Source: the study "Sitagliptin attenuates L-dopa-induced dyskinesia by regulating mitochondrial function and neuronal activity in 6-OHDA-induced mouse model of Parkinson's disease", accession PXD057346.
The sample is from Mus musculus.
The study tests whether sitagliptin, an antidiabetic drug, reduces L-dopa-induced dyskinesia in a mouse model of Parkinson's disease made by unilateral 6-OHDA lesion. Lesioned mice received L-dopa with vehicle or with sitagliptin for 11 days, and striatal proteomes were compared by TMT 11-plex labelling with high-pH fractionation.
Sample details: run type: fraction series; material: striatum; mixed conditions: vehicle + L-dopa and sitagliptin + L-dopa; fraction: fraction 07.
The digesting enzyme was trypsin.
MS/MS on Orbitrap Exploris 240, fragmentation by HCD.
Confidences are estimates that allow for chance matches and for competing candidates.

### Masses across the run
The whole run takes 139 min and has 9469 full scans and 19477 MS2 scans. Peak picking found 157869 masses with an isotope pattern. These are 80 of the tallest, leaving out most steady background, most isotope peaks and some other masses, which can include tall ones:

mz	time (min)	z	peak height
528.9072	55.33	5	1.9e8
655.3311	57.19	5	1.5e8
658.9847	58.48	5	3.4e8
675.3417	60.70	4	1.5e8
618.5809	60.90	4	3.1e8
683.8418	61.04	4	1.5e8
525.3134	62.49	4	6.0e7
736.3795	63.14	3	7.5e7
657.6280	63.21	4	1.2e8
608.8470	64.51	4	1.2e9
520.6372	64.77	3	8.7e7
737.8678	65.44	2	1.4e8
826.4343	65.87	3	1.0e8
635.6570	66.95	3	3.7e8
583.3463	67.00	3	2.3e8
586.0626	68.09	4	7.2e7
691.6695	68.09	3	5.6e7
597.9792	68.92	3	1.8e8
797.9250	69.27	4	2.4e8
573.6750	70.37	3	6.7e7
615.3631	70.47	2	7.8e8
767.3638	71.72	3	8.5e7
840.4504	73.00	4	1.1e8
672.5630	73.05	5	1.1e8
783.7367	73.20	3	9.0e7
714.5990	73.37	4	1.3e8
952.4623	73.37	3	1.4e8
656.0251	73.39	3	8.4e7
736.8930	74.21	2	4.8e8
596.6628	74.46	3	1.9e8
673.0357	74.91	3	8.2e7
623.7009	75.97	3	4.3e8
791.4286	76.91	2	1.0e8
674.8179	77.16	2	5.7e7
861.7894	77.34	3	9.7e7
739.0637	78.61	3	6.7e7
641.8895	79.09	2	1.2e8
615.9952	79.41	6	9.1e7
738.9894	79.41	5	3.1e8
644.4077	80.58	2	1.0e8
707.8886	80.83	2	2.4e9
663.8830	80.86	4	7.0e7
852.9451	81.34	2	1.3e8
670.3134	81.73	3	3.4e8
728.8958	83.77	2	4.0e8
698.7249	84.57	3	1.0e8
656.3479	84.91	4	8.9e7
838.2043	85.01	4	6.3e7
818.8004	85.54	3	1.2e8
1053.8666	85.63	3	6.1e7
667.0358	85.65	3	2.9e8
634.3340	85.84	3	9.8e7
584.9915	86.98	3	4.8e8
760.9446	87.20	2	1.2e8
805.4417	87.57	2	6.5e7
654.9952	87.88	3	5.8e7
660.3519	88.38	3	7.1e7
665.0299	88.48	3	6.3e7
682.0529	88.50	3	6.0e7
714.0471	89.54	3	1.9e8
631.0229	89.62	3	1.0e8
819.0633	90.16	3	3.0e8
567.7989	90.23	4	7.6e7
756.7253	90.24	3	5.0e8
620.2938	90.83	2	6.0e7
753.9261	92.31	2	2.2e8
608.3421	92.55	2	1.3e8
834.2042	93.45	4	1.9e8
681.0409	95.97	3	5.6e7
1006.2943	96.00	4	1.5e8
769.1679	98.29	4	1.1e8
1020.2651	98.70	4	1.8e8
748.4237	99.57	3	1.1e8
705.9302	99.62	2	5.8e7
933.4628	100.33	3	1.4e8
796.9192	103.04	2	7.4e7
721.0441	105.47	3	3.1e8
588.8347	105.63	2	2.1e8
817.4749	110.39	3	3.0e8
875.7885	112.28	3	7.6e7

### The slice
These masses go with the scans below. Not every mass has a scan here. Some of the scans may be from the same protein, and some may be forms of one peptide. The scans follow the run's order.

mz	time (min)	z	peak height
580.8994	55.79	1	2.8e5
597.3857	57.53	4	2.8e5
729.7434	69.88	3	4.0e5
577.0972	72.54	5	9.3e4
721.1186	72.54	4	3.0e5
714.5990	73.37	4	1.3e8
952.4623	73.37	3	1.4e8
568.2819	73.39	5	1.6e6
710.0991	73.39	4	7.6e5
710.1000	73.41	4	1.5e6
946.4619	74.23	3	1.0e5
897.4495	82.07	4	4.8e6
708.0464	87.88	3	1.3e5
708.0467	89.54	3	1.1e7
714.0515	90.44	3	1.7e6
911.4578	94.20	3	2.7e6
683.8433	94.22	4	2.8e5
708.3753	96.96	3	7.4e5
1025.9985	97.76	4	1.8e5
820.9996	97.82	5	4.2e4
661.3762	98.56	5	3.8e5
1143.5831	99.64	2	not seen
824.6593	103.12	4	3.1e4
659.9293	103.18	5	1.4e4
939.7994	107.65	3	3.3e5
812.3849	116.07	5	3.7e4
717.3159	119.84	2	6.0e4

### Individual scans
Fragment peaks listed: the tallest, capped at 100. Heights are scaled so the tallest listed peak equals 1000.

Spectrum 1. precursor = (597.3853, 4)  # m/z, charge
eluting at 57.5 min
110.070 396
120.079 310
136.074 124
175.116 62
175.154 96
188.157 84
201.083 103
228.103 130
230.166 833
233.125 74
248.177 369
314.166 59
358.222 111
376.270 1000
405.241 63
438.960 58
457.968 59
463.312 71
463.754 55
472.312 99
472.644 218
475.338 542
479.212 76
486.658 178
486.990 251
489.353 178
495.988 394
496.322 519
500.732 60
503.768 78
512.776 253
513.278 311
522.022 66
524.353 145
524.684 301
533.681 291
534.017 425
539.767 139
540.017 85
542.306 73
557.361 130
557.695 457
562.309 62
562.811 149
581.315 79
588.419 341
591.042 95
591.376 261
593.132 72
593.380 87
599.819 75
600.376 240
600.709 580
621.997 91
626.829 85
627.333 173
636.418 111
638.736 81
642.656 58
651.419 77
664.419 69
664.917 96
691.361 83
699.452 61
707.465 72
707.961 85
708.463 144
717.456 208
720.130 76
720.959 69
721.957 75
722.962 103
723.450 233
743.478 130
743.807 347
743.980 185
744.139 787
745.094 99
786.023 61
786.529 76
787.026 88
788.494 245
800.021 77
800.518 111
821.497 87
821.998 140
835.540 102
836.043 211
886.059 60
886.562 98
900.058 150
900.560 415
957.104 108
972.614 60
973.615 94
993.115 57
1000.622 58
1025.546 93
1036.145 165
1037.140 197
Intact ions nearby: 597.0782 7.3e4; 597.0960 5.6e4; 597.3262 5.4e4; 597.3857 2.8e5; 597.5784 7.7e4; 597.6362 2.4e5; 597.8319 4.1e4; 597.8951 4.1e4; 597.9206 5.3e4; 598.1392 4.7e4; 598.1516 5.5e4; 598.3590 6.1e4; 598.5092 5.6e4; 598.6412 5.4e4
Fragment assignments: y1 (376.270); intact tag (230.166); y2 (475.338); b7^3+ M+1 (496.322); b8^3+ M+1 (534.017); b7^3+ (495.988); y3 (588.419); b8^3+ (533.681); y5 (788.494); b10^3+ (600.376); y4 (717.456); b7^2+ M+1 (743.980); b10^2+ (900.058); b6^2+ M+1 (708.463); b7^2+ (743.478); b9^3+ (557.361); b1 (358.222); b8^2+ M+1 (800.518); b9^2+ (835.540); b6^3+ (472.312); precursor-NH3^4+ M+1 (593.380); b6^2+ (707.961); b8^2+ (800.021); precursor-NH3^4+ (593.132); y4-H2O (699.452); y7 (972.614); internal LAE (314.166)
Match: (+229.16)-QIK(+229.16)K(+229.16)QTALAELVK(+229.16)
Confidence in the match: very high
Protein: Albumin (Alb, P07724)

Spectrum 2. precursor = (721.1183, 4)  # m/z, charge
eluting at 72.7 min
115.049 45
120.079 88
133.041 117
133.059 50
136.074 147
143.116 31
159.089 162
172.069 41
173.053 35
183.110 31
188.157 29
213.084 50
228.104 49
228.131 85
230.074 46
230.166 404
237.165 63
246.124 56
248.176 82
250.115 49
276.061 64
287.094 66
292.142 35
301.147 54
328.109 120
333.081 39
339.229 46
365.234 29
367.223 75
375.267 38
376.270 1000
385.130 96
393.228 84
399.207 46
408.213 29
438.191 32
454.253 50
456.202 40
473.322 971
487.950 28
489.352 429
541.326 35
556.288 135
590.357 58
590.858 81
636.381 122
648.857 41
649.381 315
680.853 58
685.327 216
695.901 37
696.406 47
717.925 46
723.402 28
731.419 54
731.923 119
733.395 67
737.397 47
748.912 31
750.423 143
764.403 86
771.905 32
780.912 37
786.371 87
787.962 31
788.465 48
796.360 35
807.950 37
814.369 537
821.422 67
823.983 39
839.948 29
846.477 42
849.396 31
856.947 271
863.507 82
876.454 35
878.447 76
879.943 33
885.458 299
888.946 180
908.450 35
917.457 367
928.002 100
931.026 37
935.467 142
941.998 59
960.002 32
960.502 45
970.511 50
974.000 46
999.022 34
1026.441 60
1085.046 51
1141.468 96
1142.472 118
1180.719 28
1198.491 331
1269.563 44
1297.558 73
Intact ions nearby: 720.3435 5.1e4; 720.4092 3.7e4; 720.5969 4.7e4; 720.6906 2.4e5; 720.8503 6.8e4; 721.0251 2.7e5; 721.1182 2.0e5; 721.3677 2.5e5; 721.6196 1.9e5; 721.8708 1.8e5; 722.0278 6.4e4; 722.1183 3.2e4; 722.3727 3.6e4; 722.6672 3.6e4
Fragment assignments: y1 (376.270); y2 (489.352); intact tag (230.166); b14^2+ (917.457); y3 (649.381); b13^2+ (888.946); y7 (935.467); imm. C(cam) (133.041); imm. F (120.079); y4 (764.403); internal GLG (228.131); y6 (878.447); b1 (367.223); y5 (821.422); internal GGGD (287.094); b9^2+ (680.853); b3^2+ (301.147); b2 (454.253); b10^2+ (737.397); a1 (339.229); internal GGD (230.074); b15^2+ (974.000); b5-H2O^2+ (399.207); internal GGG (172.069); internal GDC(+57.02) (333.081); b11^2+ (780.912); b3-H2O^2+ (292.142); b14-H2O^2+ (908.450); b13-H2O^2+ (879.943); b11-H2O^2+ (771.905); b5^2+ (408.213)
Match: (+229.16)-HSM(+15.99)LTIFREISTDGLGGGDC(+57.02)LK(+229.16)
Confidence in the match: very high
Protein: 1-acyl-sn-glycerol-3-phosphate acyltransferase alpha (Agpat1, O35083)

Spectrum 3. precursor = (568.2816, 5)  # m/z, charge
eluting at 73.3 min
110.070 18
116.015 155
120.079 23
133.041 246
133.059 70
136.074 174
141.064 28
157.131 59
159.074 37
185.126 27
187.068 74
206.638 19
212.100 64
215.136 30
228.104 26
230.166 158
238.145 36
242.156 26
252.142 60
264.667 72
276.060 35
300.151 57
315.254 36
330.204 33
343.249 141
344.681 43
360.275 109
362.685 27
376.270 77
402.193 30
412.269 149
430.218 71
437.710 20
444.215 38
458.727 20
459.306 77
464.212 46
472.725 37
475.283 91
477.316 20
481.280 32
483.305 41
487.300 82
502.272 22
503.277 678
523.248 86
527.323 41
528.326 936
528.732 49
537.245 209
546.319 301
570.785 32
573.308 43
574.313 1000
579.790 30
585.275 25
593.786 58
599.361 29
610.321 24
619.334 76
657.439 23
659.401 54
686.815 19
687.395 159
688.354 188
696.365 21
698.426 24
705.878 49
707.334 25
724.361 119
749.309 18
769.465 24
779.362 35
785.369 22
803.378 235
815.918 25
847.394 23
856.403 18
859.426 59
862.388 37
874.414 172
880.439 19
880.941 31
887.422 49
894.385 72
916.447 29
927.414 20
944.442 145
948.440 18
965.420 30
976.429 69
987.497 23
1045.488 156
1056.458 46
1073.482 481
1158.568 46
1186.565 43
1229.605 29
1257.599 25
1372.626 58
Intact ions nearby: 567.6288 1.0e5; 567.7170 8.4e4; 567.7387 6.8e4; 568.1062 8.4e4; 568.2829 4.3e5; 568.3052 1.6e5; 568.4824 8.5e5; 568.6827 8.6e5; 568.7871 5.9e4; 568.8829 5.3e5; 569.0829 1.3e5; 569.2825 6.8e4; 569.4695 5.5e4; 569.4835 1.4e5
Fragment assignments: b3 (574.313); b2 (503.277); a3 (546.319); imm. C(cam) (133.041); imm. Y (136.074); b4 (687.395); intact tag (230.166); b1 (343.249); internal PNLREN (724.361); a2 (475.283); y1 (376.270); y2 (459.306); y3 (619.334); y5 (894.385); internal GEL (300.151); a4 (659.401); b10^2+ (705.878); a1 (315.254); y4 (779.362); internal PNLR (481.280); b13^2+ M+1 (880.941); y6 (965.420); b12^2+ (815.918); internal PNLRE (610.321); b13^2+ (880.439)
Match: (+229.16)-LC(+57.02)AIPNLRENYGELADC(+57.02)C(+57.02)T(-18.01)K(+229.16)
Confidence in the match: high
Also possible: (+229.16)-LC(+57.02)AIPNLRENYGELAD(-18.01)C(+57.02)C(+57.02)TK(+229.16) (very low)
Protein: Albumin (Alb, P07724)

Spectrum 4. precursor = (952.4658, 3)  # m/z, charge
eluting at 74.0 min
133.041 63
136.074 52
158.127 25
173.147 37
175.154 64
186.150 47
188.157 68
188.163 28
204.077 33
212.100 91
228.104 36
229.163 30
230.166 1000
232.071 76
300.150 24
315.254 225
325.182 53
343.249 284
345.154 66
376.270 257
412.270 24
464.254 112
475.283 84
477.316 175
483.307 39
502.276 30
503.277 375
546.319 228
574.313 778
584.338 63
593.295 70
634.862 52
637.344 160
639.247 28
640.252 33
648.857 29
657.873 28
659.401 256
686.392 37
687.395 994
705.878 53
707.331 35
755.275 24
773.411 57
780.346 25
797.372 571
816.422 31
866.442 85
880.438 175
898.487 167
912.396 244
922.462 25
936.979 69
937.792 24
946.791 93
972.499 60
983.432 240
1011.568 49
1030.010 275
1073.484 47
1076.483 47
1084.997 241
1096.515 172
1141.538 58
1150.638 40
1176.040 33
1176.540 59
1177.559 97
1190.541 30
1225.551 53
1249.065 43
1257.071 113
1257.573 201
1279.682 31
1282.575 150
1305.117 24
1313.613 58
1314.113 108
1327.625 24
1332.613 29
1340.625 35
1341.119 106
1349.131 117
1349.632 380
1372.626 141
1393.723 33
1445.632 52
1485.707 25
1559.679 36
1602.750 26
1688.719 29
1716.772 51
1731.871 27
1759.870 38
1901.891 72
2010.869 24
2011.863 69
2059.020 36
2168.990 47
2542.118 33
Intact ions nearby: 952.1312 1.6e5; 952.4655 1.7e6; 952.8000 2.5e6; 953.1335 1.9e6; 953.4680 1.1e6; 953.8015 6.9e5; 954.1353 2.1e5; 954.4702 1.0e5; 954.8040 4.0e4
Relative to scan 3, the neutral mass is about 18.00 Da heavier. The peaks in common include that scan's b1, b2, b3, b4, b10^2+, b13^2+ and y1. Shifted by that mass: scan 3's y2 to 477.316, y3 to 637.344, y4 to 797.372, y5 to 912.396, y6 to 983.432.
Fragment assignments: intact tag (230.166); b4 (687.395); b3 (574.313); y4 (797.372); b2 (503.277); b1 (343.249); b16^2+ (1030.010); y1 (376.270); a4 (659.401); y5 (912.396); y16^2+ (1084.997); y6 (983.432); a3 (546.319); a1 (315.254); y19^2+ M+1 (1257.573); y2 (477.316); b13^2+ (880.438); y7 (1096.515); b6 (898.487); y3 (637.344); y9 (1282.575); y19^2+ (1257.071); precursor-NH3^3+ (946.791); internal PN (212.100); a2 (475.283); internal C(+57.02)A (232.071); b14^2+ (936.979); internal C(+57.02)AI (345.154); b8^2+ (584.338); imm. C(cam) (133.041); b15^2+ (972.499); y17^2+ (1141.538); y8 (1225.551); internal IPN (325.182); b10^2+ (705.878); y10 (1445.632); imm. Y (136.074); b7 (1011.568); y16 (2168.990); y16-NH3^2+ (1076.483); b8-NH3 (1150.638); b13 (1759.870); b16 (2059.020); y11 (1559.679); internal C(+57.02)A-CO (204.077); b10-NH3 (1393.723); b9-NH3 (1279.682); b9^2+ (648.857); y12 (1688.719); a13 (1731.871); y11^2+ (780.346); internal GEL (300.150)
Match: (+229.16)-LC(+57.02)AIPNLRENYGELADC(+57.02)C(+57.02)TK(+229.16)
Confidence in the match: very high
Protein: Albumin (Alb, P07724)

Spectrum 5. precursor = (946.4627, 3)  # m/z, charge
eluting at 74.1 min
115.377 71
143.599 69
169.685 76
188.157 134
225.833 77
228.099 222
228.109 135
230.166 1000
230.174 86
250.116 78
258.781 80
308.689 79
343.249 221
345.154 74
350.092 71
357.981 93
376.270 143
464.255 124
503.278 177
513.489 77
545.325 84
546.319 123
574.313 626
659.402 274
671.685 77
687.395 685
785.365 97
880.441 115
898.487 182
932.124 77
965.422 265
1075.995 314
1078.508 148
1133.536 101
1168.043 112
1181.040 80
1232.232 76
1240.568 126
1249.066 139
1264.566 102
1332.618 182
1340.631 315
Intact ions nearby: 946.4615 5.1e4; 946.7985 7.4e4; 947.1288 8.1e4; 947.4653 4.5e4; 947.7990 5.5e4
Fragment assignments: intact tag (230.166); b4 (687.395); b3 (574.313); y16^2+ (1075.995); a4 (659.402); y6 (965.422); b1 (343.249); b6 (898.487); b2 (503.278); y7 (1078.508); y1 (376.270); a3 (546.319); b13^2+ (880.441); y18^2+ (1168.043); y9 (1264.566); b18-H2O^2+ (1181.040); internal C(+57.02)AI (345.154)
Match: (+229.16)-LC(+57.02)AIPNLRENYGELADC(+57.02)C(+57.02)T(-18.01)K(+229.16)
Confidence in the match: low
Also possible: (+229.16)-LC(+57.02)AIPNLRENYGELAD(-18.01)C(+57.02)C(+57.02)TK(+229.16) (low)
Protein: Albumin (Alb, P07724)

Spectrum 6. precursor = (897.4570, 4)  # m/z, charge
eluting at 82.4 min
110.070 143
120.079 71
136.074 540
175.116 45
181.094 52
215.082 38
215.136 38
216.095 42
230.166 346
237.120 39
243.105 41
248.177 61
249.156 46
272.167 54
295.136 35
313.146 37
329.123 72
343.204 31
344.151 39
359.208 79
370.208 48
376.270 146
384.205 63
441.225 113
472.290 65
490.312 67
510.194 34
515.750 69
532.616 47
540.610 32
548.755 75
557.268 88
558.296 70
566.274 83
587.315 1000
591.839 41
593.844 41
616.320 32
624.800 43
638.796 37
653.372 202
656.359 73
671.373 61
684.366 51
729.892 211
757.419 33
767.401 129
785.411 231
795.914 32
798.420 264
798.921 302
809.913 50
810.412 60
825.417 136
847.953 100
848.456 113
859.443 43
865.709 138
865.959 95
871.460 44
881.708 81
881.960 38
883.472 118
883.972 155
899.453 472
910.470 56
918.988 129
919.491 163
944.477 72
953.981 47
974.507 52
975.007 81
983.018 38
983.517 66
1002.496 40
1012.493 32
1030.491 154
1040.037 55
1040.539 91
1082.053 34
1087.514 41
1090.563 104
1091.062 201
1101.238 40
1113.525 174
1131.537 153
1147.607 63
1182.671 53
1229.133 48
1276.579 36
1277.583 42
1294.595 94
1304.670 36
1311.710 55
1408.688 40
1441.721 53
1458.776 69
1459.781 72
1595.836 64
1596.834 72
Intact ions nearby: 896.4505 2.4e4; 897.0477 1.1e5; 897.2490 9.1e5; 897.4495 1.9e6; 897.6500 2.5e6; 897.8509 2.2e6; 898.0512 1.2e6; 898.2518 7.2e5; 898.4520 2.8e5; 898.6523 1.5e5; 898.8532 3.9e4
Fragment assignments: b3 (587.315); imm. Y (136.074); b6 (899.453); intact tag (230.166); y9^2+ M+1 (798.921); y9^2+ (798.420); b5 (785.411); y8^2+ (729.892); y3 (653.372); y15^2+ M+1 (1091.062); b8-H2O (1113.525); y12^2+ M+1 (919.491); y11^2+ M+1 (883.972); b7 (1030.491); b8 (1131.537); y1 (376.270); imm. H (110.070); y5 (825.417); y12^2+ (918.988); b5-H2O (767.401); y11^2+ (883.472); y10^2+ M+1 (848.456); y15^2+ (1090.563); y10^2+ (847.953); b9 (1294.595); y14^2+ M+1 (1040.539); y13-NH3^2+ M+1 (975.007); b1 (359.208); y7^2+ (656.359); y9 M+1 (1596.834); y8 M+1 (1459.781); imm. F (120.079); y8 (1458.776); y2 (490.312); y13^2+ M+1 (983.517); b2 (472.290); y9 (1595.836); y12-NH3^2+ (910.470); y14^2+ (1040.037); y7 (1311.710); y6 (1182.671); y13-NH3^2+ (974.507); b4 (684.366); y9^3+ (532.616); a6 (871.460); b9-NH3 (1277.583); internal TN (216.095); y6^2+ (591.839); internal NQ (243.105); a7 (1002.496); internal TNQ (344.151); y13^2+ (983.018); internal IT (215.136); internal PTN (313.146); b9-H2O (1276.579); internal PTN-H2O (295.136); y15-NH3^2+ (1082.053); internal NMTY (510.194); a5 (757.419)
Match: (+229.16)-ELDPTNMTYITNQAAVHFEK(+229.16)GDYNK(+229.16)
Confidence in the match: very high
Protein: Stress-induced-phosphoprotein 1 (Stip1, Q60864)

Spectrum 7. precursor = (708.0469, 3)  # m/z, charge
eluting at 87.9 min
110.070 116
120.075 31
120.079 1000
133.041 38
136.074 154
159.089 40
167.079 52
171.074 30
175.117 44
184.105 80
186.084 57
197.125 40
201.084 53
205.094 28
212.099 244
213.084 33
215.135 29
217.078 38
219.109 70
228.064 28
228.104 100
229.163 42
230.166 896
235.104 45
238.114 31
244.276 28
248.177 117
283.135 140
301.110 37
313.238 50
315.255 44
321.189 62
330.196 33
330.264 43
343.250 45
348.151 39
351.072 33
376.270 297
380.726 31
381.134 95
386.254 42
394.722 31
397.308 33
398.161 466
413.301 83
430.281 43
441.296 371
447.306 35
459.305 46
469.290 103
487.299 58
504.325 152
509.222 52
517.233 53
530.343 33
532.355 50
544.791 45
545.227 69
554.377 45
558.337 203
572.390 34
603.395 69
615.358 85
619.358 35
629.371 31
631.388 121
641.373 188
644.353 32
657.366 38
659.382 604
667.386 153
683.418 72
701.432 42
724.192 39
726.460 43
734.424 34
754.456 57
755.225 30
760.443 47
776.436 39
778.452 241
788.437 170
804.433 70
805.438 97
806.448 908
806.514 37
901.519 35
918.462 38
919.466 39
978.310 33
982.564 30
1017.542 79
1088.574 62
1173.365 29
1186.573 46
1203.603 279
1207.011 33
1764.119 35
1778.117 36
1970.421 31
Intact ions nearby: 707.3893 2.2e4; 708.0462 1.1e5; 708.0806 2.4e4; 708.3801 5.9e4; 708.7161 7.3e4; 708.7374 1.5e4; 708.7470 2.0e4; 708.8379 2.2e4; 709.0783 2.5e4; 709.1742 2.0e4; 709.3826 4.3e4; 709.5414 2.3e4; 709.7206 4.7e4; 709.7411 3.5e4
Fragment assignments: imm. F (120.079); b5 (806.448); intact tag (230.166); b4 (659.382); internal PNAD (398.161); y2-H2O (441.296); y1 (376.270); b9 (1203.603); internal PN (212.099); a5 (778.452); b3 (558.337); b4-H2O (641.373); b5-H2O (788.437); internal PNA (283.135); a4 (631.388); internal PN-CO (184.105); b7 (1017.542); y4-H2O (683.418); internal FA (219.109); internal PNADF (545.227); b8 (1088.574); y5-H2O (754.456); internal NA (186.084); internal AE (201.084); y2 (459.305); b9-NH3 (1186.573); y8-NH3^2+ (544.791); y3-H2O (554.377); b1 (343.250); a1 (315.255); b2 (430.281); y4 (701.432); internal IT(-18.01) (197.125); internal FAE (348.151); internal NAD (301.110); y6-H2O (901.519); y3 (572.390); a3 (530.343)
Match: (+229.16)-LSQTFPNADFAEIT(-18.01)K(+229.16)
Confidence in the match: high
Protein: Albumin (Alb, P07724)

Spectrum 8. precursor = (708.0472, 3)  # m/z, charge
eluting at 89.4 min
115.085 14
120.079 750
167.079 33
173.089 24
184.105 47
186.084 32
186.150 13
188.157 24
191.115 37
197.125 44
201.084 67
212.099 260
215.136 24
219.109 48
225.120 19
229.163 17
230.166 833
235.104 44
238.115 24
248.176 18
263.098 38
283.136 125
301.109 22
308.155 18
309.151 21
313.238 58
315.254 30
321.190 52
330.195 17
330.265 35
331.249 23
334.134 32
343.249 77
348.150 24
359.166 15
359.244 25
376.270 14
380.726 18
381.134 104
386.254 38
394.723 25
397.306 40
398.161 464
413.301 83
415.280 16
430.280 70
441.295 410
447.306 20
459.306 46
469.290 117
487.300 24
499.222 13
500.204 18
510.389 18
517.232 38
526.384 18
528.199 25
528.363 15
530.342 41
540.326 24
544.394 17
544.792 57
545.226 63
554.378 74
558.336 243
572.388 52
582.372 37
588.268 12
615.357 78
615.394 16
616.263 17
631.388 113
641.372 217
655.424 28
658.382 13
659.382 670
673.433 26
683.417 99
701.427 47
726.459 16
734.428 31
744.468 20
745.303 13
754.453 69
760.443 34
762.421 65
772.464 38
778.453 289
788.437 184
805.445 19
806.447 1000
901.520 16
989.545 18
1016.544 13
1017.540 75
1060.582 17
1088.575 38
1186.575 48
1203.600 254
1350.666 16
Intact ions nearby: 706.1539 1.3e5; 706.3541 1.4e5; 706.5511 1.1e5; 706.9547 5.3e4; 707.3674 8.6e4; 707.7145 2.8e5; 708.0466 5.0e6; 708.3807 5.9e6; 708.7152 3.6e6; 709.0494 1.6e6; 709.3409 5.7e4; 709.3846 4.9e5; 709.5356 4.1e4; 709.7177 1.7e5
Same precursor as scan 7. Recurring here: that scan's b5, b7, b8, b9, y1, y2, y3 and y4.
Fragment assignments: b5 (806.447); intact tag (230.166); imm. F (120.079); b4 (659.382); internal PNAD (398.161); y2-H2O (441.295); a5 (778.453); internal PN (212.099); b9 (1203.600); b3 (558.336); b4-H2O (641.372); b5-H2O (788.437); internal PNA (283.136); a4 (631.388); y4-H2O (683.417); b1 (343.249); b7 (1017.540); y3-H2O (554.378); b2 (430.280); y5-H2O (754.453); internal AE (201.084); internal PNADF (545.226); y3 (572.388); b9-NH3 (1186.575); internal FA (219.109); internal PN-CO (184.105); y4 (701.427); y2 (459.306); internal IT(-18.01) (197.125); internal DF-CO (235.104); a3 (530.342); y5 (772.464); b8 (1088.575); internal DF (263.098); internal FA-CO (191.115); internal NA (186.084); internal ADF (334.134); a1 (315.254); y1-NH3 (359.244); b3-H2O (540.326); internal AE-CO (173.089); internal FAE (348.150); internal NAD (301.109); a7 (989.545); a8 (1060.582); internal PNADFA (616.263); y6-H2O (901.520); b10 (1350.666); internal FPN (359.166); y1 (376.270); y7-H2O (1016.544)
Match: (+229.16)-LSQTFPNADFAEIT(-18.01)K(+229.16)
Confidence in the match: high
Protein: Albumin (Alb, P07724)

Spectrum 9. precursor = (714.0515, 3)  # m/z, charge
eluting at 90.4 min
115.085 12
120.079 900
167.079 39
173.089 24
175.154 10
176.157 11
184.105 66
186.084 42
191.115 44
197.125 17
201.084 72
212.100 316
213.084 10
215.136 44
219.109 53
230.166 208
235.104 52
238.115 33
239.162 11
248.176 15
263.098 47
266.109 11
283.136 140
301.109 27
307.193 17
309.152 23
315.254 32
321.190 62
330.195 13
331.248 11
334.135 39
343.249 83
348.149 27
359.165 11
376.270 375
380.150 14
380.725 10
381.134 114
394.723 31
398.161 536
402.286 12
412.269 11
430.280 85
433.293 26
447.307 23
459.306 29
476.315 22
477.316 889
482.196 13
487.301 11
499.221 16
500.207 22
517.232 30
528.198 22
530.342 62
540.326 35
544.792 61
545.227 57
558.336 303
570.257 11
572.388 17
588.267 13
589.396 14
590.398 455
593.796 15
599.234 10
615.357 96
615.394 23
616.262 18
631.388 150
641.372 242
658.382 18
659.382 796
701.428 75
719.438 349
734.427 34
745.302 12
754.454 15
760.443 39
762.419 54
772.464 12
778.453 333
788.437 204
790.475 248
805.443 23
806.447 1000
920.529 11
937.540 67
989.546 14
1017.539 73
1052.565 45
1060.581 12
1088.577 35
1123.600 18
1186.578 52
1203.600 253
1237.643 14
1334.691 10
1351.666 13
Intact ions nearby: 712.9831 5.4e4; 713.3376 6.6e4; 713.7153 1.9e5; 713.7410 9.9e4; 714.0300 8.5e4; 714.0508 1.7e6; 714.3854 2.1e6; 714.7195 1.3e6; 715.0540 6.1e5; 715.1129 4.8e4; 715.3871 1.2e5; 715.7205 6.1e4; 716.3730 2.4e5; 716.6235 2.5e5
Against scan 8, the neutral mass is about 18.01 Da heavier. Recurring here: that scan's b2, b3, b4, b5, b7, b8, b9 and y1. Moved by the same mass: scan 8's y2 to 477.316, y3 to 590.398, y4 to 719.438, y5 to 790.475.
Fragment assignments: b5 (806.447); imm. F (120.079); y2 (477.316); b4 (659.382); internal PNAD (398.161); y3 (590.398); y1 (376.270); y4 (719.438); a5 (778.453); internal PN (212.100); b3 (558.336); b9 (1203.600); y5 (790.475); b4-H2O (641.372); intact tag (230.166); b5-H2O (788.437); a4 (631.388); internal PNA (283.136); b2 (430.280); b1 (343.249); y4-H2O (701.428); b7 (1017.539); internal AE (201.084); y6 (937.540); internal PN-CO (184.105); a3 (530.342); internal PNADF (545.227); internal FA (219.109); internal DF-CO (235.104); b9-NH3 (1186.578); internal DF (263.098); y7 (1052.565); internal IT (215.136); internal FA-CO (191.115); internal NA (186.084); internal ADF (334.135); b3-H2O (540.326); b8 (1088.577); a1 (315.254); y2-H2O (459.306); internal FAE (348.149); internal NAD (301.109); internal AE-CO (173.089); internal PNADFA (616.262); y8 (1123.600); internal IT-H2O (197.125); y3-H2O (572.388); a7 (989.546); y9 (1237.643); y5-H2O (772.464); a8 (1060.581); a2 (402.286); b2-H2O (412.269); internal FPN (359.165); y2^2+ (239.162); y10 (1334.691)
Match: (+229.16)-LSQTFPNADFAEITK(+229.16)
Confidence in the match: very high
Protein: Albumin (Alb, P07724)

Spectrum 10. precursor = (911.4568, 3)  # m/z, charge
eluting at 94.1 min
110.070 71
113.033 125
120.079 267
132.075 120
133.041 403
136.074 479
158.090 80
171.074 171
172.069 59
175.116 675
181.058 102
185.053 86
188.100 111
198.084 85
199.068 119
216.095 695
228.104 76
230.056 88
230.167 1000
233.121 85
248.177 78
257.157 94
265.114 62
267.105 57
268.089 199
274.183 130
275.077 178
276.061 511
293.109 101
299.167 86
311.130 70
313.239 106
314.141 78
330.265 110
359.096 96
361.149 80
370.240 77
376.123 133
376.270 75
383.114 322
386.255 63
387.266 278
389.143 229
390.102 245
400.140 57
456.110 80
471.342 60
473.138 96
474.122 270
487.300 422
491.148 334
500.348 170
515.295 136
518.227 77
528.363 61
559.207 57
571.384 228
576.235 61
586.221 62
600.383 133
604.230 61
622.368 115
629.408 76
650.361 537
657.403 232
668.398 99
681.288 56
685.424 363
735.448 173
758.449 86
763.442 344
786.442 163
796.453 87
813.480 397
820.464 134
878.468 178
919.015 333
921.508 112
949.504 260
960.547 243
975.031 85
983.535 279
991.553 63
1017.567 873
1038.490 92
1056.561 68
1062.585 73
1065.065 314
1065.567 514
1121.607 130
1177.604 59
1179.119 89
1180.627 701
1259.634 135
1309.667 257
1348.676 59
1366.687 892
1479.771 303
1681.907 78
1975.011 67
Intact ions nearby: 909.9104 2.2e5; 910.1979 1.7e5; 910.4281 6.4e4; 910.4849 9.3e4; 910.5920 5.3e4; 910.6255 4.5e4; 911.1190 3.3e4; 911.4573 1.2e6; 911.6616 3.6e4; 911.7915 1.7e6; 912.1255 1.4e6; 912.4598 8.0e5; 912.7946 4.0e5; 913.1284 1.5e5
Fragment assignments: intact tag (230.167); y9 (1017.567); y10 (1180.627); b2 (216.095); y1 (175.116); internal YEK(+229.16) (650.361); y16^2+ M+1 (1065.567); internal C(+57.02)D (276.061); imm. Y (136.074); internal EK(+229.16) (487.300); imm. C(cam) (133.041); y7 (813.480); y6 (685.424); internal LYEK(+229.16) (763.442); b4 (491.148); y14^2+ (919.015); y16^2+ (1065.065); y13 (1479.771); y15^2+ (983.535); y3 (387.266); b4-NH3 (474.122); imm. F (120.079); y11 (1309.667); internal NC(+57.02)D (390.102); y8 (960.547); internal EK(+229.16)LG (657.403); internal C(+57.02)DL (389.143); y5 (571.384); internal NC(+57.02) (275.077); y4 (500.348); b3 (376.123); internal EK(+229.16)L (600.383); y17^2+ (1121.607); y2 (274.183); b2-NH3 (199.068); a2 (188.100); internal YE (293.109); y6-NH3 (668.398); b4-H2O (473.138); b3-NH3 (359.096); y2-NH3 (257.157); y18^2+ (1179.119); y7-NH3 (796.453); internal NAI (299.167); y15-NH3^2+ (975.031); b2-H2O (198.084); y1-NH3 (158.090); internal QNA (314.141); y3-NH3 (370.240); y16-NH3^2+ (1056.561); b5-H2O (586.221); internal YE-CO (265.114); b5 (604.230); internal K(+229.16)LG (528.363); a5 (576.235); internal K(+229.16)L (471.342)
Match: TNC(+57.02)DLYEK(+229.16)LGEYGFQNAILVR
Confidence in the match: very high
Protein: Albumin (Alb, P07724)

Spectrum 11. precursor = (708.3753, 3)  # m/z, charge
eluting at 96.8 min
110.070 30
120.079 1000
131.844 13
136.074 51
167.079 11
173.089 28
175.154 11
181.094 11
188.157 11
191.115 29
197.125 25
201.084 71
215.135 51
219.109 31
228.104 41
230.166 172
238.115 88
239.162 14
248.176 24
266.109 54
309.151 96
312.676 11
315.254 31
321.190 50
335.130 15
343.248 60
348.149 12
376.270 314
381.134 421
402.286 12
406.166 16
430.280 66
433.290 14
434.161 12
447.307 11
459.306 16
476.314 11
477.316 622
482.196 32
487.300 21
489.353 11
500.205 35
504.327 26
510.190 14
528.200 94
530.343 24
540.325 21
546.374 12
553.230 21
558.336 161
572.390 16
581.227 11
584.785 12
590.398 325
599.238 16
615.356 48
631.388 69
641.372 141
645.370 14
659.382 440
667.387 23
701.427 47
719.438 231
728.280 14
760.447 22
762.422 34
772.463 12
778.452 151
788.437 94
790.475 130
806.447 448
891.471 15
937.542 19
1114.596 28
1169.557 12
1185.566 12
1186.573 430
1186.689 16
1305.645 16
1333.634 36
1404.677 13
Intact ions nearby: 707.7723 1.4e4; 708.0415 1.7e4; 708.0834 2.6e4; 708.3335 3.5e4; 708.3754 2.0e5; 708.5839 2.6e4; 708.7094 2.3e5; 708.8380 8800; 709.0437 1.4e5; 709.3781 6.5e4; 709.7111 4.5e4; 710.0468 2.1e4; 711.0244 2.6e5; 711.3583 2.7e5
Against scan 9, this peptide measures about 17.03 Da lighter. Shared peaks include scan 9's b5, y1, y2, y2^2+, y3, y4, y5 and y6. Moved by the same mass: that scan's b9 to 1186.573.
Fragment assignments: imm. F (120.079); y2 (477.316); b5 (806.447); b4 (659.382); b9 (1186.573); internal PN(-17.03)AD (381.134); y3 (590.398); y1 (376.270); y4 (719.438); intact tag (230.166); b3 (558.336); a5 (778.452); b4-H2O (641.372); y5 (790.475); b5-H2O (788.437); internal PN(-17.03)ADF (528.200); internal AE (201.084); a4 (631.388); b2 (430.280); b1 (343.248); internal PN(-17.03)A (266.109); internal IT (215.135); y4-H2O (701.427); b10 (1333.634); internal FA (219.109); a1 (315.254); internal FA-CO (191.115); internal AE-CO (173.089); internal IT-H2O (197.125); a3 (530.343); b3-H2O (540.325); y6 (937.542); internal PN(-17.03)ADFA (599.238); y2-H2O (459.306); a10 (1305.645); y3-H2O (572.390); y2^2+ (239.162); b11 (1404.677); y5-H2O (772.463); b9-NH3 (1169.557); a2 (402.286); internal FAE (348.149)
Match: (+229.16)-LSQTFPN(-17.03)ADFAEITK(+229.16)
Confidence in the match: moderate
Protein: Albumin (Alb, P07724), if the peptide is right

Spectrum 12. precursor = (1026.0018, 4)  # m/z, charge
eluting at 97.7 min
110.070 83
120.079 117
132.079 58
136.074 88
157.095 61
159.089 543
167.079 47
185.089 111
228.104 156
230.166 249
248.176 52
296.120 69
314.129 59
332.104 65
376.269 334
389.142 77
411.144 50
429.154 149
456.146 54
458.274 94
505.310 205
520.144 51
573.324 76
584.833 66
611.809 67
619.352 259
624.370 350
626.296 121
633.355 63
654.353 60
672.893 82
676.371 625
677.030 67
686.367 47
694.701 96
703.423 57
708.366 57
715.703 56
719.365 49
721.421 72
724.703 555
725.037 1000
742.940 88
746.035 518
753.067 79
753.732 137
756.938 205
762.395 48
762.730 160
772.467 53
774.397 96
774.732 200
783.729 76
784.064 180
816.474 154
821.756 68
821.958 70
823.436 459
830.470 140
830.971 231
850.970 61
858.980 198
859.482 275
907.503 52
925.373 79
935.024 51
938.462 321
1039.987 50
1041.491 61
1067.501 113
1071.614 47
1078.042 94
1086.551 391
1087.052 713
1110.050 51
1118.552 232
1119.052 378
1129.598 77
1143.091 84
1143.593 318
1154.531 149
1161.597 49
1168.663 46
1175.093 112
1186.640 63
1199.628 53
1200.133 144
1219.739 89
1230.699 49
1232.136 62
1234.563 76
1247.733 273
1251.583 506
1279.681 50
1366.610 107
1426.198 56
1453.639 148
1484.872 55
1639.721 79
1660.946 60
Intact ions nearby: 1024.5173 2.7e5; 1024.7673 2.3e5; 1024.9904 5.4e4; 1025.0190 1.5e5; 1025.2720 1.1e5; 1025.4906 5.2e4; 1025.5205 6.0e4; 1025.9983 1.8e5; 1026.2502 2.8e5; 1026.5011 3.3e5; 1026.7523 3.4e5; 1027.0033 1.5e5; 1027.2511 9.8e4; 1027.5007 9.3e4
Fragment assignments: y4 (676.371); imm. W (159.089); b15^3+ (746.035); y9 (1251.583); y5 (823.436); b15^2+ M+1 (1119.052); b6^2+ (624.370); y1 (376.269); y6 (938.462); b11^2+ M+1 (859.482); b6 (1247.733); y3 (619.352); intact tag (230.166); b15^2+ (1118.552); b10^2+ M+1 (830.971); y2 (505.310); b9^2+ (756.938); b11^2+ (858.980); b16^3+ M+1 (784.064); internal DPSE (429.154); y8 (1154.531); y11 (1453.639); b10^2+ (830.470); y9^2+ (626.296); imm. F (120.079); y7 (1067.501); b16^2+ (1175.093); internal PS (185.089); y10 (1366.610); b2 (458.274); a6 (1219.739); b7^2+ (672.893); y12 (1639.721); internal C(+57.02)DL (389.142); b16^3+ (783.729); y9-NH3 (1234.563); b8^2+ (721.421); b10-NH3^2+ (821.958); internal PSE-H2O (296.120); internal SED (332.104); internal PS-CO (157.095); b13^3+ (654.353); internal PSE (314.129); b12^2+ (907.503); internal PM(+15.99)C(+57.02)D (520.144); b6-NH3 (1230.699); internal PS-H2O (167.079)
Match: (+229.16)-LDRFK(+229.16)EPPAFGPM(+15.99)C(+57.02)DLLWSDPSEDFGNEK(+229.16)
Confidence in the match: very high
Protein: Serine/threonine-protein phosphatase 2B catalytic subunit beta isoform (Ppp3cb, P48453)

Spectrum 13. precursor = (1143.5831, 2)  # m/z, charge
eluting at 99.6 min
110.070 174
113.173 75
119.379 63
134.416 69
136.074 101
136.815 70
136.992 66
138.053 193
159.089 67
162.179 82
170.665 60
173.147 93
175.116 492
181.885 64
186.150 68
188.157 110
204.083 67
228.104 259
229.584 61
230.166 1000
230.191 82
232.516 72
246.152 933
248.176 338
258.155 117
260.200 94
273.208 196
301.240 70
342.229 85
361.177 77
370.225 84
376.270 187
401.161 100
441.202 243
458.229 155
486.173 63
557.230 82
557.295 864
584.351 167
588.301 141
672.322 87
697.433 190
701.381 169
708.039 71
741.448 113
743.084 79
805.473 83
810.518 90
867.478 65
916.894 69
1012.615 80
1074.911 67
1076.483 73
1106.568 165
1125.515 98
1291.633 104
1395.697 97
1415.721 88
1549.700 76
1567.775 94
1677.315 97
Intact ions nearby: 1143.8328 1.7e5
Fragment assignments: no assignments
Match: none found

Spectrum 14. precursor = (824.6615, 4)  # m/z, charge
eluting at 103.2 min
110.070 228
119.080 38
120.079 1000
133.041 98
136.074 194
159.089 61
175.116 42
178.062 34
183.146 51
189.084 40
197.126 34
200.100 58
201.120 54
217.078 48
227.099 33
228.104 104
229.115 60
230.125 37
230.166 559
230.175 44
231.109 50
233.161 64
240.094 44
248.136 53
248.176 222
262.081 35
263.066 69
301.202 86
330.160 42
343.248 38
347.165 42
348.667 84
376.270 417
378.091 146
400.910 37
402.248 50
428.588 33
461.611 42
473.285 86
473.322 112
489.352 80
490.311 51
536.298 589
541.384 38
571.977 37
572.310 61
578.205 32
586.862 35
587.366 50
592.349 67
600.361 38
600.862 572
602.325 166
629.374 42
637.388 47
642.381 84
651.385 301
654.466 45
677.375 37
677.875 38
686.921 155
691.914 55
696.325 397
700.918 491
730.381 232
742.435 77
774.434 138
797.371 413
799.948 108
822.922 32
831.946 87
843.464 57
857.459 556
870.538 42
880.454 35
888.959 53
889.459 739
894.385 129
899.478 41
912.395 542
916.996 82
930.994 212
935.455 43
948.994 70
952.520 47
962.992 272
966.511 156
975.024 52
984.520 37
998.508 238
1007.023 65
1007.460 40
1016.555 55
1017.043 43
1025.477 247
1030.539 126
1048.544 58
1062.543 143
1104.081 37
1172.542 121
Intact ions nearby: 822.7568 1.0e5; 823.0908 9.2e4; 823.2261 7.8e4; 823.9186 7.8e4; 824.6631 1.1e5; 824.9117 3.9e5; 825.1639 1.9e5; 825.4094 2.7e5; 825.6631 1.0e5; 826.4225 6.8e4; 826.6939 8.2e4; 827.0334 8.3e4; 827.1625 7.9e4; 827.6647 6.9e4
Fragment assignments: imm. F (120.079); b12^2+ (889.459); y2 (536.298); b7^2+ (600.862); intact tag (230.166); y5 (912.395); b9^2+ (700.918); y1 (376.270); y4 (797.371); y3 (696.325); b8^2+ (651.385); b13^2+ (962.992); y6 (1025.477); b14^2+ (998.508); b5 (730.381); b4 (602.325); internal M(+15.99)DD (378.091); b15^2+ (1062.543); b10^2+ (774.434); y5-H2O (894.385); y7 (1172.542); imm. C(cam) (133.041); b11^2+ (831.946); b3 (473.285); b1 (301.202); y3^2+ (348.667); b8-H2O^2+ (642.381); internal M(+15.99)D (263.066); b7-NH3^2+ (592.349); internal LD (229.115); internal AQ (200.100); b6 (843.464); b9-H2O^2+ (691.914); internal TV (201.120); b2 (402.248); internal DT (217.078); internal FAQ (347.165); internal LDT (330.160); internal DT-CO (189.084); y6-H2O (1007.460); b12-H2O^2+ (880.454); internal TC(+57.02) (262.081)
Match: (+229.16)-ATAEQLK(+229.16)TVM(+15.99)DDFAQFLDTC(+57.02)C(+57.02)K(+229.16)
Confidence in the match: very high
Protein: Albumin (Alb, P07724)

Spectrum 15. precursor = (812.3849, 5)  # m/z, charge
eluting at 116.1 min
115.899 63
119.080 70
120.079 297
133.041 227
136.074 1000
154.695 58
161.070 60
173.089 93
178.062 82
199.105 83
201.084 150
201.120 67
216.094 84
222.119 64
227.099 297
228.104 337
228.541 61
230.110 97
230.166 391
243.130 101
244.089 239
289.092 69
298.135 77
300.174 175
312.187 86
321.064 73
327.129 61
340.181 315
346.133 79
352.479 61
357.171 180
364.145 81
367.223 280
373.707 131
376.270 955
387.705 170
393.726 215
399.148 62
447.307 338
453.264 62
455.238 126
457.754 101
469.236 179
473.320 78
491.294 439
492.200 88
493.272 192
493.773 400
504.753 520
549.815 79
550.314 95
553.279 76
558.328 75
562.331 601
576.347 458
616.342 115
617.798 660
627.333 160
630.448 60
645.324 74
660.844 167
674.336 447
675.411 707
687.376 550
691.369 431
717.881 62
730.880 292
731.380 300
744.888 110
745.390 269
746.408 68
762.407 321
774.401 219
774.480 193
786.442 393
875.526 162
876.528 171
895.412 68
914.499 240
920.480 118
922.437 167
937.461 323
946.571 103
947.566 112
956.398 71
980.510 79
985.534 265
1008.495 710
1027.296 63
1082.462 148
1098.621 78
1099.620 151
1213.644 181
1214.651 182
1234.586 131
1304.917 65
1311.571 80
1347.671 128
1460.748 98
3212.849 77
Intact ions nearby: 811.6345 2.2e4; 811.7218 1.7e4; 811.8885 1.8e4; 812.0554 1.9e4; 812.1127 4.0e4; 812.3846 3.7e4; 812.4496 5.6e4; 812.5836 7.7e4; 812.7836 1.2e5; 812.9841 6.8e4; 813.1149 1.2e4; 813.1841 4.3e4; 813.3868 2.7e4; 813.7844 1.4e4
Fragment assignments: imm. Y (136.074); y1 (376.270); b6 (1008.495); b8^2+ (617.798); y3 (562.331); b6^2+ (504.753); b9^2+ (674.336); y2 (491.294); y4 (691.369); intact tag (230.166); b5 (937.461); y5 (762.407); internal PEL (340.181); b10^2+ M+1 (731.380); imm. F (120.079); internal PE (227.099); b10^2+ (730.880); b1 (367.223); internal NE (244.089); imm. C(cam) (133.041); b4 (774.401); internal NEI (357.171); b5^2+ (469.236); b4^2+ (387.705); y6 (922.437); b3 (627.333); internal AE (201.084); y7 (1082.462); b8 (1234.586); b9 (1347.671); internal EL (243.130); b10 (1460.748); internal TQ (230.110); internal AE-CO (173.089); internal YAEQ (492.200); internal NE-CO (216.094); internal PE-CO (199.105); internal YAE (364.145); y9 (1311.571); internal YAE-H2O (346.133); internal APE (298.135); b7^2+ (553.279); internal C(+57.02)C(+57.02) (321.064); internal QC(+57.02) (289.092); a4 (746.408); internal PELL (453.264); internal YY (327.129)
Match: (+229.16)-HPYFYAPELLYYAEQYNEILTQC(+57.02)C(+57.02)AEADK(+229.16)
Confidence in the match: very high
Protein: Albumin (Alb, P07724)

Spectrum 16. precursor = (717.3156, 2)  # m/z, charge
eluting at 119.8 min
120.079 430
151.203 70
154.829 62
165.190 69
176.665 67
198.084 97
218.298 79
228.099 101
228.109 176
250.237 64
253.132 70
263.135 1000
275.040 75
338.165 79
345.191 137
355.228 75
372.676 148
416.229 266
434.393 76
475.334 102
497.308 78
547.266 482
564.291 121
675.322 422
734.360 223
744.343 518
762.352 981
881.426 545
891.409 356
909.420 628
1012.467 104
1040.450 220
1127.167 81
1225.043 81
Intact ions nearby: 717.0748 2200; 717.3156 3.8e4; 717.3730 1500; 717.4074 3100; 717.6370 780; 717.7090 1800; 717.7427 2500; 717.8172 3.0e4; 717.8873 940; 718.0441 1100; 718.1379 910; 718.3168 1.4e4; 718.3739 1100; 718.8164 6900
Fragment assignments: y2 (263.135); b5 (762.352); b6 (909.420); a6 (881.426); b5-H2O (744.343); b3 (547.266); imm. F (120.079); b4 (675.322); b6-H2O (891.409); b2 (416.229); a5 (734.360); b7 (1040.450); b1 (345.191); a7 (1012.467)
Match: (+229.16)-DAMQSFMMPF
Confidence in the match: very high
Protein: WW domain-binding protein 2 (Wbp2, P97765)

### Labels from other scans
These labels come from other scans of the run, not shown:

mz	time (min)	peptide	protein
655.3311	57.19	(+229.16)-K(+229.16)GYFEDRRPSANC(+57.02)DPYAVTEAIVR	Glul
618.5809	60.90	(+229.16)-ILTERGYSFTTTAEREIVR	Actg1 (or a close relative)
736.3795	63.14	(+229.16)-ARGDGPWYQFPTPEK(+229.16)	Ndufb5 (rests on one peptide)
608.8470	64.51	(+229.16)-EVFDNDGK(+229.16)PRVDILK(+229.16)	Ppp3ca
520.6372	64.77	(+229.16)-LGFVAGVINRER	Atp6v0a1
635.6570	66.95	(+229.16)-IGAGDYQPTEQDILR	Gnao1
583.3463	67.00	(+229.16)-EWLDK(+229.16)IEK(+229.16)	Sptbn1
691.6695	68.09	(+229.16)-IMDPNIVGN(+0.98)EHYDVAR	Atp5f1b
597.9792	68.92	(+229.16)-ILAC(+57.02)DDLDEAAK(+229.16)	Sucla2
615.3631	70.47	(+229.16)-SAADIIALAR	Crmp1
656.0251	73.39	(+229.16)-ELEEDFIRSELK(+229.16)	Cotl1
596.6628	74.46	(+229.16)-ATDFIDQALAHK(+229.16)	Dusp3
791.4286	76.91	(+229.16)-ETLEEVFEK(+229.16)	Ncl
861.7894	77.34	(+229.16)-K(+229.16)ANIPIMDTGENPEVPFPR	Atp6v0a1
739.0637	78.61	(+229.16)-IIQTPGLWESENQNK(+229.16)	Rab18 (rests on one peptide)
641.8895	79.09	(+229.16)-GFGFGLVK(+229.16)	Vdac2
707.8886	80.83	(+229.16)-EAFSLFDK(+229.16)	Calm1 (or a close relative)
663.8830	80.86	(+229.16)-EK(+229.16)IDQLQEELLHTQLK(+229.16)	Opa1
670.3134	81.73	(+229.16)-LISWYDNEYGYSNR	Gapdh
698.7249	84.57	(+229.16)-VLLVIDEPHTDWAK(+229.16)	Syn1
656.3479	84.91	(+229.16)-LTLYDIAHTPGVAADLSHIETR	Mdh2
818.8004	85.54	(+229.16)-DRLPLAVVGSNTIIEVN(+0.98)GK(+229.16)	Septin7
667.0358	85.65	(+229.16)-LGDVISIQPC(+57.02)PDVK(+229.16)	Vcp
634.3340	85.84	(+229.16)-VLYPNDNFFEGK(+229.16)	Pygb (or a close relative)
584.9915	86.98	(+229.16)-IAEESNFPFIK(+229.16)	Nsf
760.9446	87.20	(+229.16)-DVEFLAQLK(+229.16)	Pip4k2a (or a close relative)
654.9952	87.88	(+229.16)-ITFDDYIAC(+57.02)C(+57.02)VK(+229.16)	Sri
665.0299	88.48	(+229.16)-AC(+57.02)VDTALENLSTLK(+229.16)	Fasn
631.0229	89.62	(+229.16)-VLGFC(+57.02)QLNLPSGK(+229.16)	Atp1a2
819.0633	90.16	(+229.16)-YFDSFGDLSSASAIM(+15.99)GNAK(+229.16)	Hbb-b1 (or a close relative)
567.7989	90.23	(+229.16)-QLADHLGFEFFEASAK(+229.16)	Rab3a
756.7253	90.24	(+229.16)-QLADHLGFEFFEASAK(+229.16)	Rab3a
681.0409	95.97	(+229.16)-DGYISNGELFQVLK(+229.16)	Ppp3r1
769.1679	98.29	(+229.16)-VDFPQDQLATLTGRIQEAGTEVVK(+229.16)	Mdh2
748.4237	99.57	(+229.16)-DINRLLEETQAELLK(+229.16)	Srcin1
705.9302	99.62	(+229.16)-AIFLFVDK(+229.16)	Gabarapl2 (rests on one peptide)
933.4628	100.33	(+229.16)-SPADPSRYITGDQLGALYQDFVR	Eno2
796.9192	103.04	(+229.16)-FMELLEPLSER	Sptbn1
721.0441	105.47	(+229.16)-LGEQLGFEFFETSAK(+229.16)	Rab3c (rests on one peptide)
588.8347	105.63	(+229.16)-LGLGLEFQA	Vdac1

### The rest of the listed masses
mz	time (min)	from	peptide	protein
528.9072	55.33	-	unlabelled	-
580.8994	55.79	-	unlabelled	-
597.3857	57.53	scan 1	(+229.16)-QIK(+229.16)K(+229.16)QTALAELVK(+229.16)	Alb
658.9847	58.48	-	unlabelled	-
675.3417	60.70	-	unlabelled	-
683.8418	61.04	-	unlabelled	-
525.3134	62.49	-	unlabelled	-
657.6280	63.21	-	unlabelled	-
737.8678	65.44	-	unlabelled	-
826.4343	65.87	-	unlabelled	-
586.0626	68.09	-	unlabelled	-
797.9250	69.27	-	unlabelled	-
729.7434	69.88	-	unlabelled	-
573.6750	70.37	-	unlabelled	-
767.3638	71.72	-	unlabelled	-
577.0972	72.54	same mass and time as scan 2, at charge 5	(+229.16)-HSM(+15.99)LTIFREISTDGLGGGDC(+57.02)LK(+229.16)	Agpat1
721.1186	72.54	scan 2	(+229.16)-HSM(+15.99)LTIFREISTDGLGGGDC(+57.02)LK(+229.16)	Agpat1
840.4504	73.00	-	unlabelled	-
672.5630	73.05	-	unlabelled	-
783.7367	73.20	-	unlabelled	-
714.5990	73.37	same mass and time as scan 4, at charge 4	(+229.16)-LC(+57.02)AIPNLRENYGELADC(+57.02)C(+57.02)TK(+229.16)	Alb
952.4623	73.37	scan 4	(+229.16)-LC(+57.02)AIPNLRENYGELADC(+57.02)C(+57.02)TK(+229.16)	Alb
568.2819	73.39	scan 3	(+229.16)-LC(+57.02)AIPNLRENYGELADC(+57.02)C(+57.02)T(-18.01)K(+229.16) (site uncertain)	Alb
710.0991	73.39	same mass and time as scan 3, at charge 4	(+229.16)-LC(+57.02)AIPNLRENYGELADC(+57.02)C(+57.02)T(-18.01)K(+229.16) (site uncertain)	Alb
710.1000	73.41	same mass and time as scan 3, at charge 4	(+229.16)-LC(+57.02)AIPNLRENYGELADC(+57.02)C(+57.02)T(-18.01)K(+229.16) (site uncertain)	Alb
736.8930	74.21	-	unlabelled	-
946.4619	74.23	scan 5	(+229.16)-LC(+57.02)AIPNLRENYGELADC(+57.02)C(+57.02)T(-18.01)K(+229.16) (site uncertain)	Alb
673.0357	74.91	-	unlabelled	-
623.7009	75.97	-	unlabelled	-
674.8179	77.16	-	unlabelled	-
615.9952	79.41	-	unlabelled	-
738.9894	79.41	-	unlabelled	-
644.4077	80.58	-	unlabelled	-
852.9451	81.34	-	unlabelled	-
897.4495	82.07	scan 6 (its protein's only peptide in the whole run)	(+229.16)-ELDPTNMTYITNQAAVHFEK(+229.16)GDYNK(+229.16)	Stip1 (rests on one peptide)
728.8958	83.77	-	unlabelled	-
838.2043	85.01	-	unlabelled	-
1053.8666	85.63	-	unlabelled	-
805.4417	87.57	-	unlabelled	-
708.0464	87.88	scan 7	(+229.16)-LSQTFPNADFAEIT(-18.01)K(+229.16)	Alb
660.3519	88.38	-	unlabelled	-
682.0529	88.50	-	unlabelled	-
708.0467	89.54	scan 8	(+229.16)-LSQTFPNADFAEIT(-18.01)K(+229.16)	Alb
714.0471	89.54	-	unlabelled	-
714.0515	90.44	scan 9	(+229.16)-LSQTFPNADFAEITK(+229.16)	Alb
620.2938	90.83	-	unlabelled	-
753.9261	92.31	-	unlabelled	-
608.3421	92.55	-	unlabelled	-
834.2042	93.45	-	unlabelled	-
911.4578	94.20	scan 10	TNC(+57.02)DLYEK(+229.16)LGEYGFQNAILVR	Alb
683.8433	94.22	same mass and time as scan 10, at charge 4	TNC(+57.02)DLYEK(+229.16)LGEYGFQNAILVR	Alb
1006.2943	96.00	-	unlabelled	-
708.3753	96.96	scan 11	(+229.16)-LSQTFPN(-17.03)ADFAEITK(+229.16) (uncertain)	Alb, if the peptide is right
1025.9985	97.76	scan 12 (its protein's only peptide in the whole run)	(+229.16)-LDRFK(+229.16)EPPAFGPM(+15.99)C(+57.02)DLLWSDPSEDFGNEK(+229.16)	Ppp3cb (rests on one peptide)
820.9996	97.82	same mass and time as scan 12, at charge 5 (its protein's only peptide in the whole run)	(+229.16)-LDRFK(+229.16)EPPAFGPM(+15.99)C(+57.02)DLLWSDPSEDFGNEK(+229.16)	Ppp3cb (rests on one peptide)
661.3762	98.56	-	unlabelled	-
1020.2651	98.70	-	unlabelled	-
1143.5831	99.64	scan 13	unlabelled	-
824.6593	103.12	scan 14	(+229.16)-ATAEQLK(+229.16)TVM(+15.99)DDFAQFLDTC(+57.02)C(+57.02)K(+229.16)	Alb
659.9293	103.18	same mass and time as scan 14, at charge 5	(+229.16)-ATAEQLK(+229.16)TVM(+15.99)DDFAQFLDTC(+57.02)C(+57.02)K(+229.16)	Alb
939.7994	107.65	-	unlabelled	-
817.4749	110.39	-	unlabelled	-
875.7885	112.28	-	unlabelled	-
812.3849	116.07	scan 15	(+229.16)-HPYFYAPELLYYAEQYNEILTQC(+57.02)C(+57.02)AEADK(+229.16)	Alb
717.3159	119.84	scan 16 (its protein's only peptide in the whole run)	(+229.16)-DAMQSFMMPF	Wbp2 (rests on one peptide)

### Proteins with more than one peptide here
- Scans 1, 3, 4, 5, 7, 8, 9, 10, 14 and 15: 6 peptides of Albumin (Alb, P07724). These scans cover residues 98-117, 170-198, 243-257, 414-434, 546-558 and 563-584 of its 608 residues. Scan 11 may belong here too.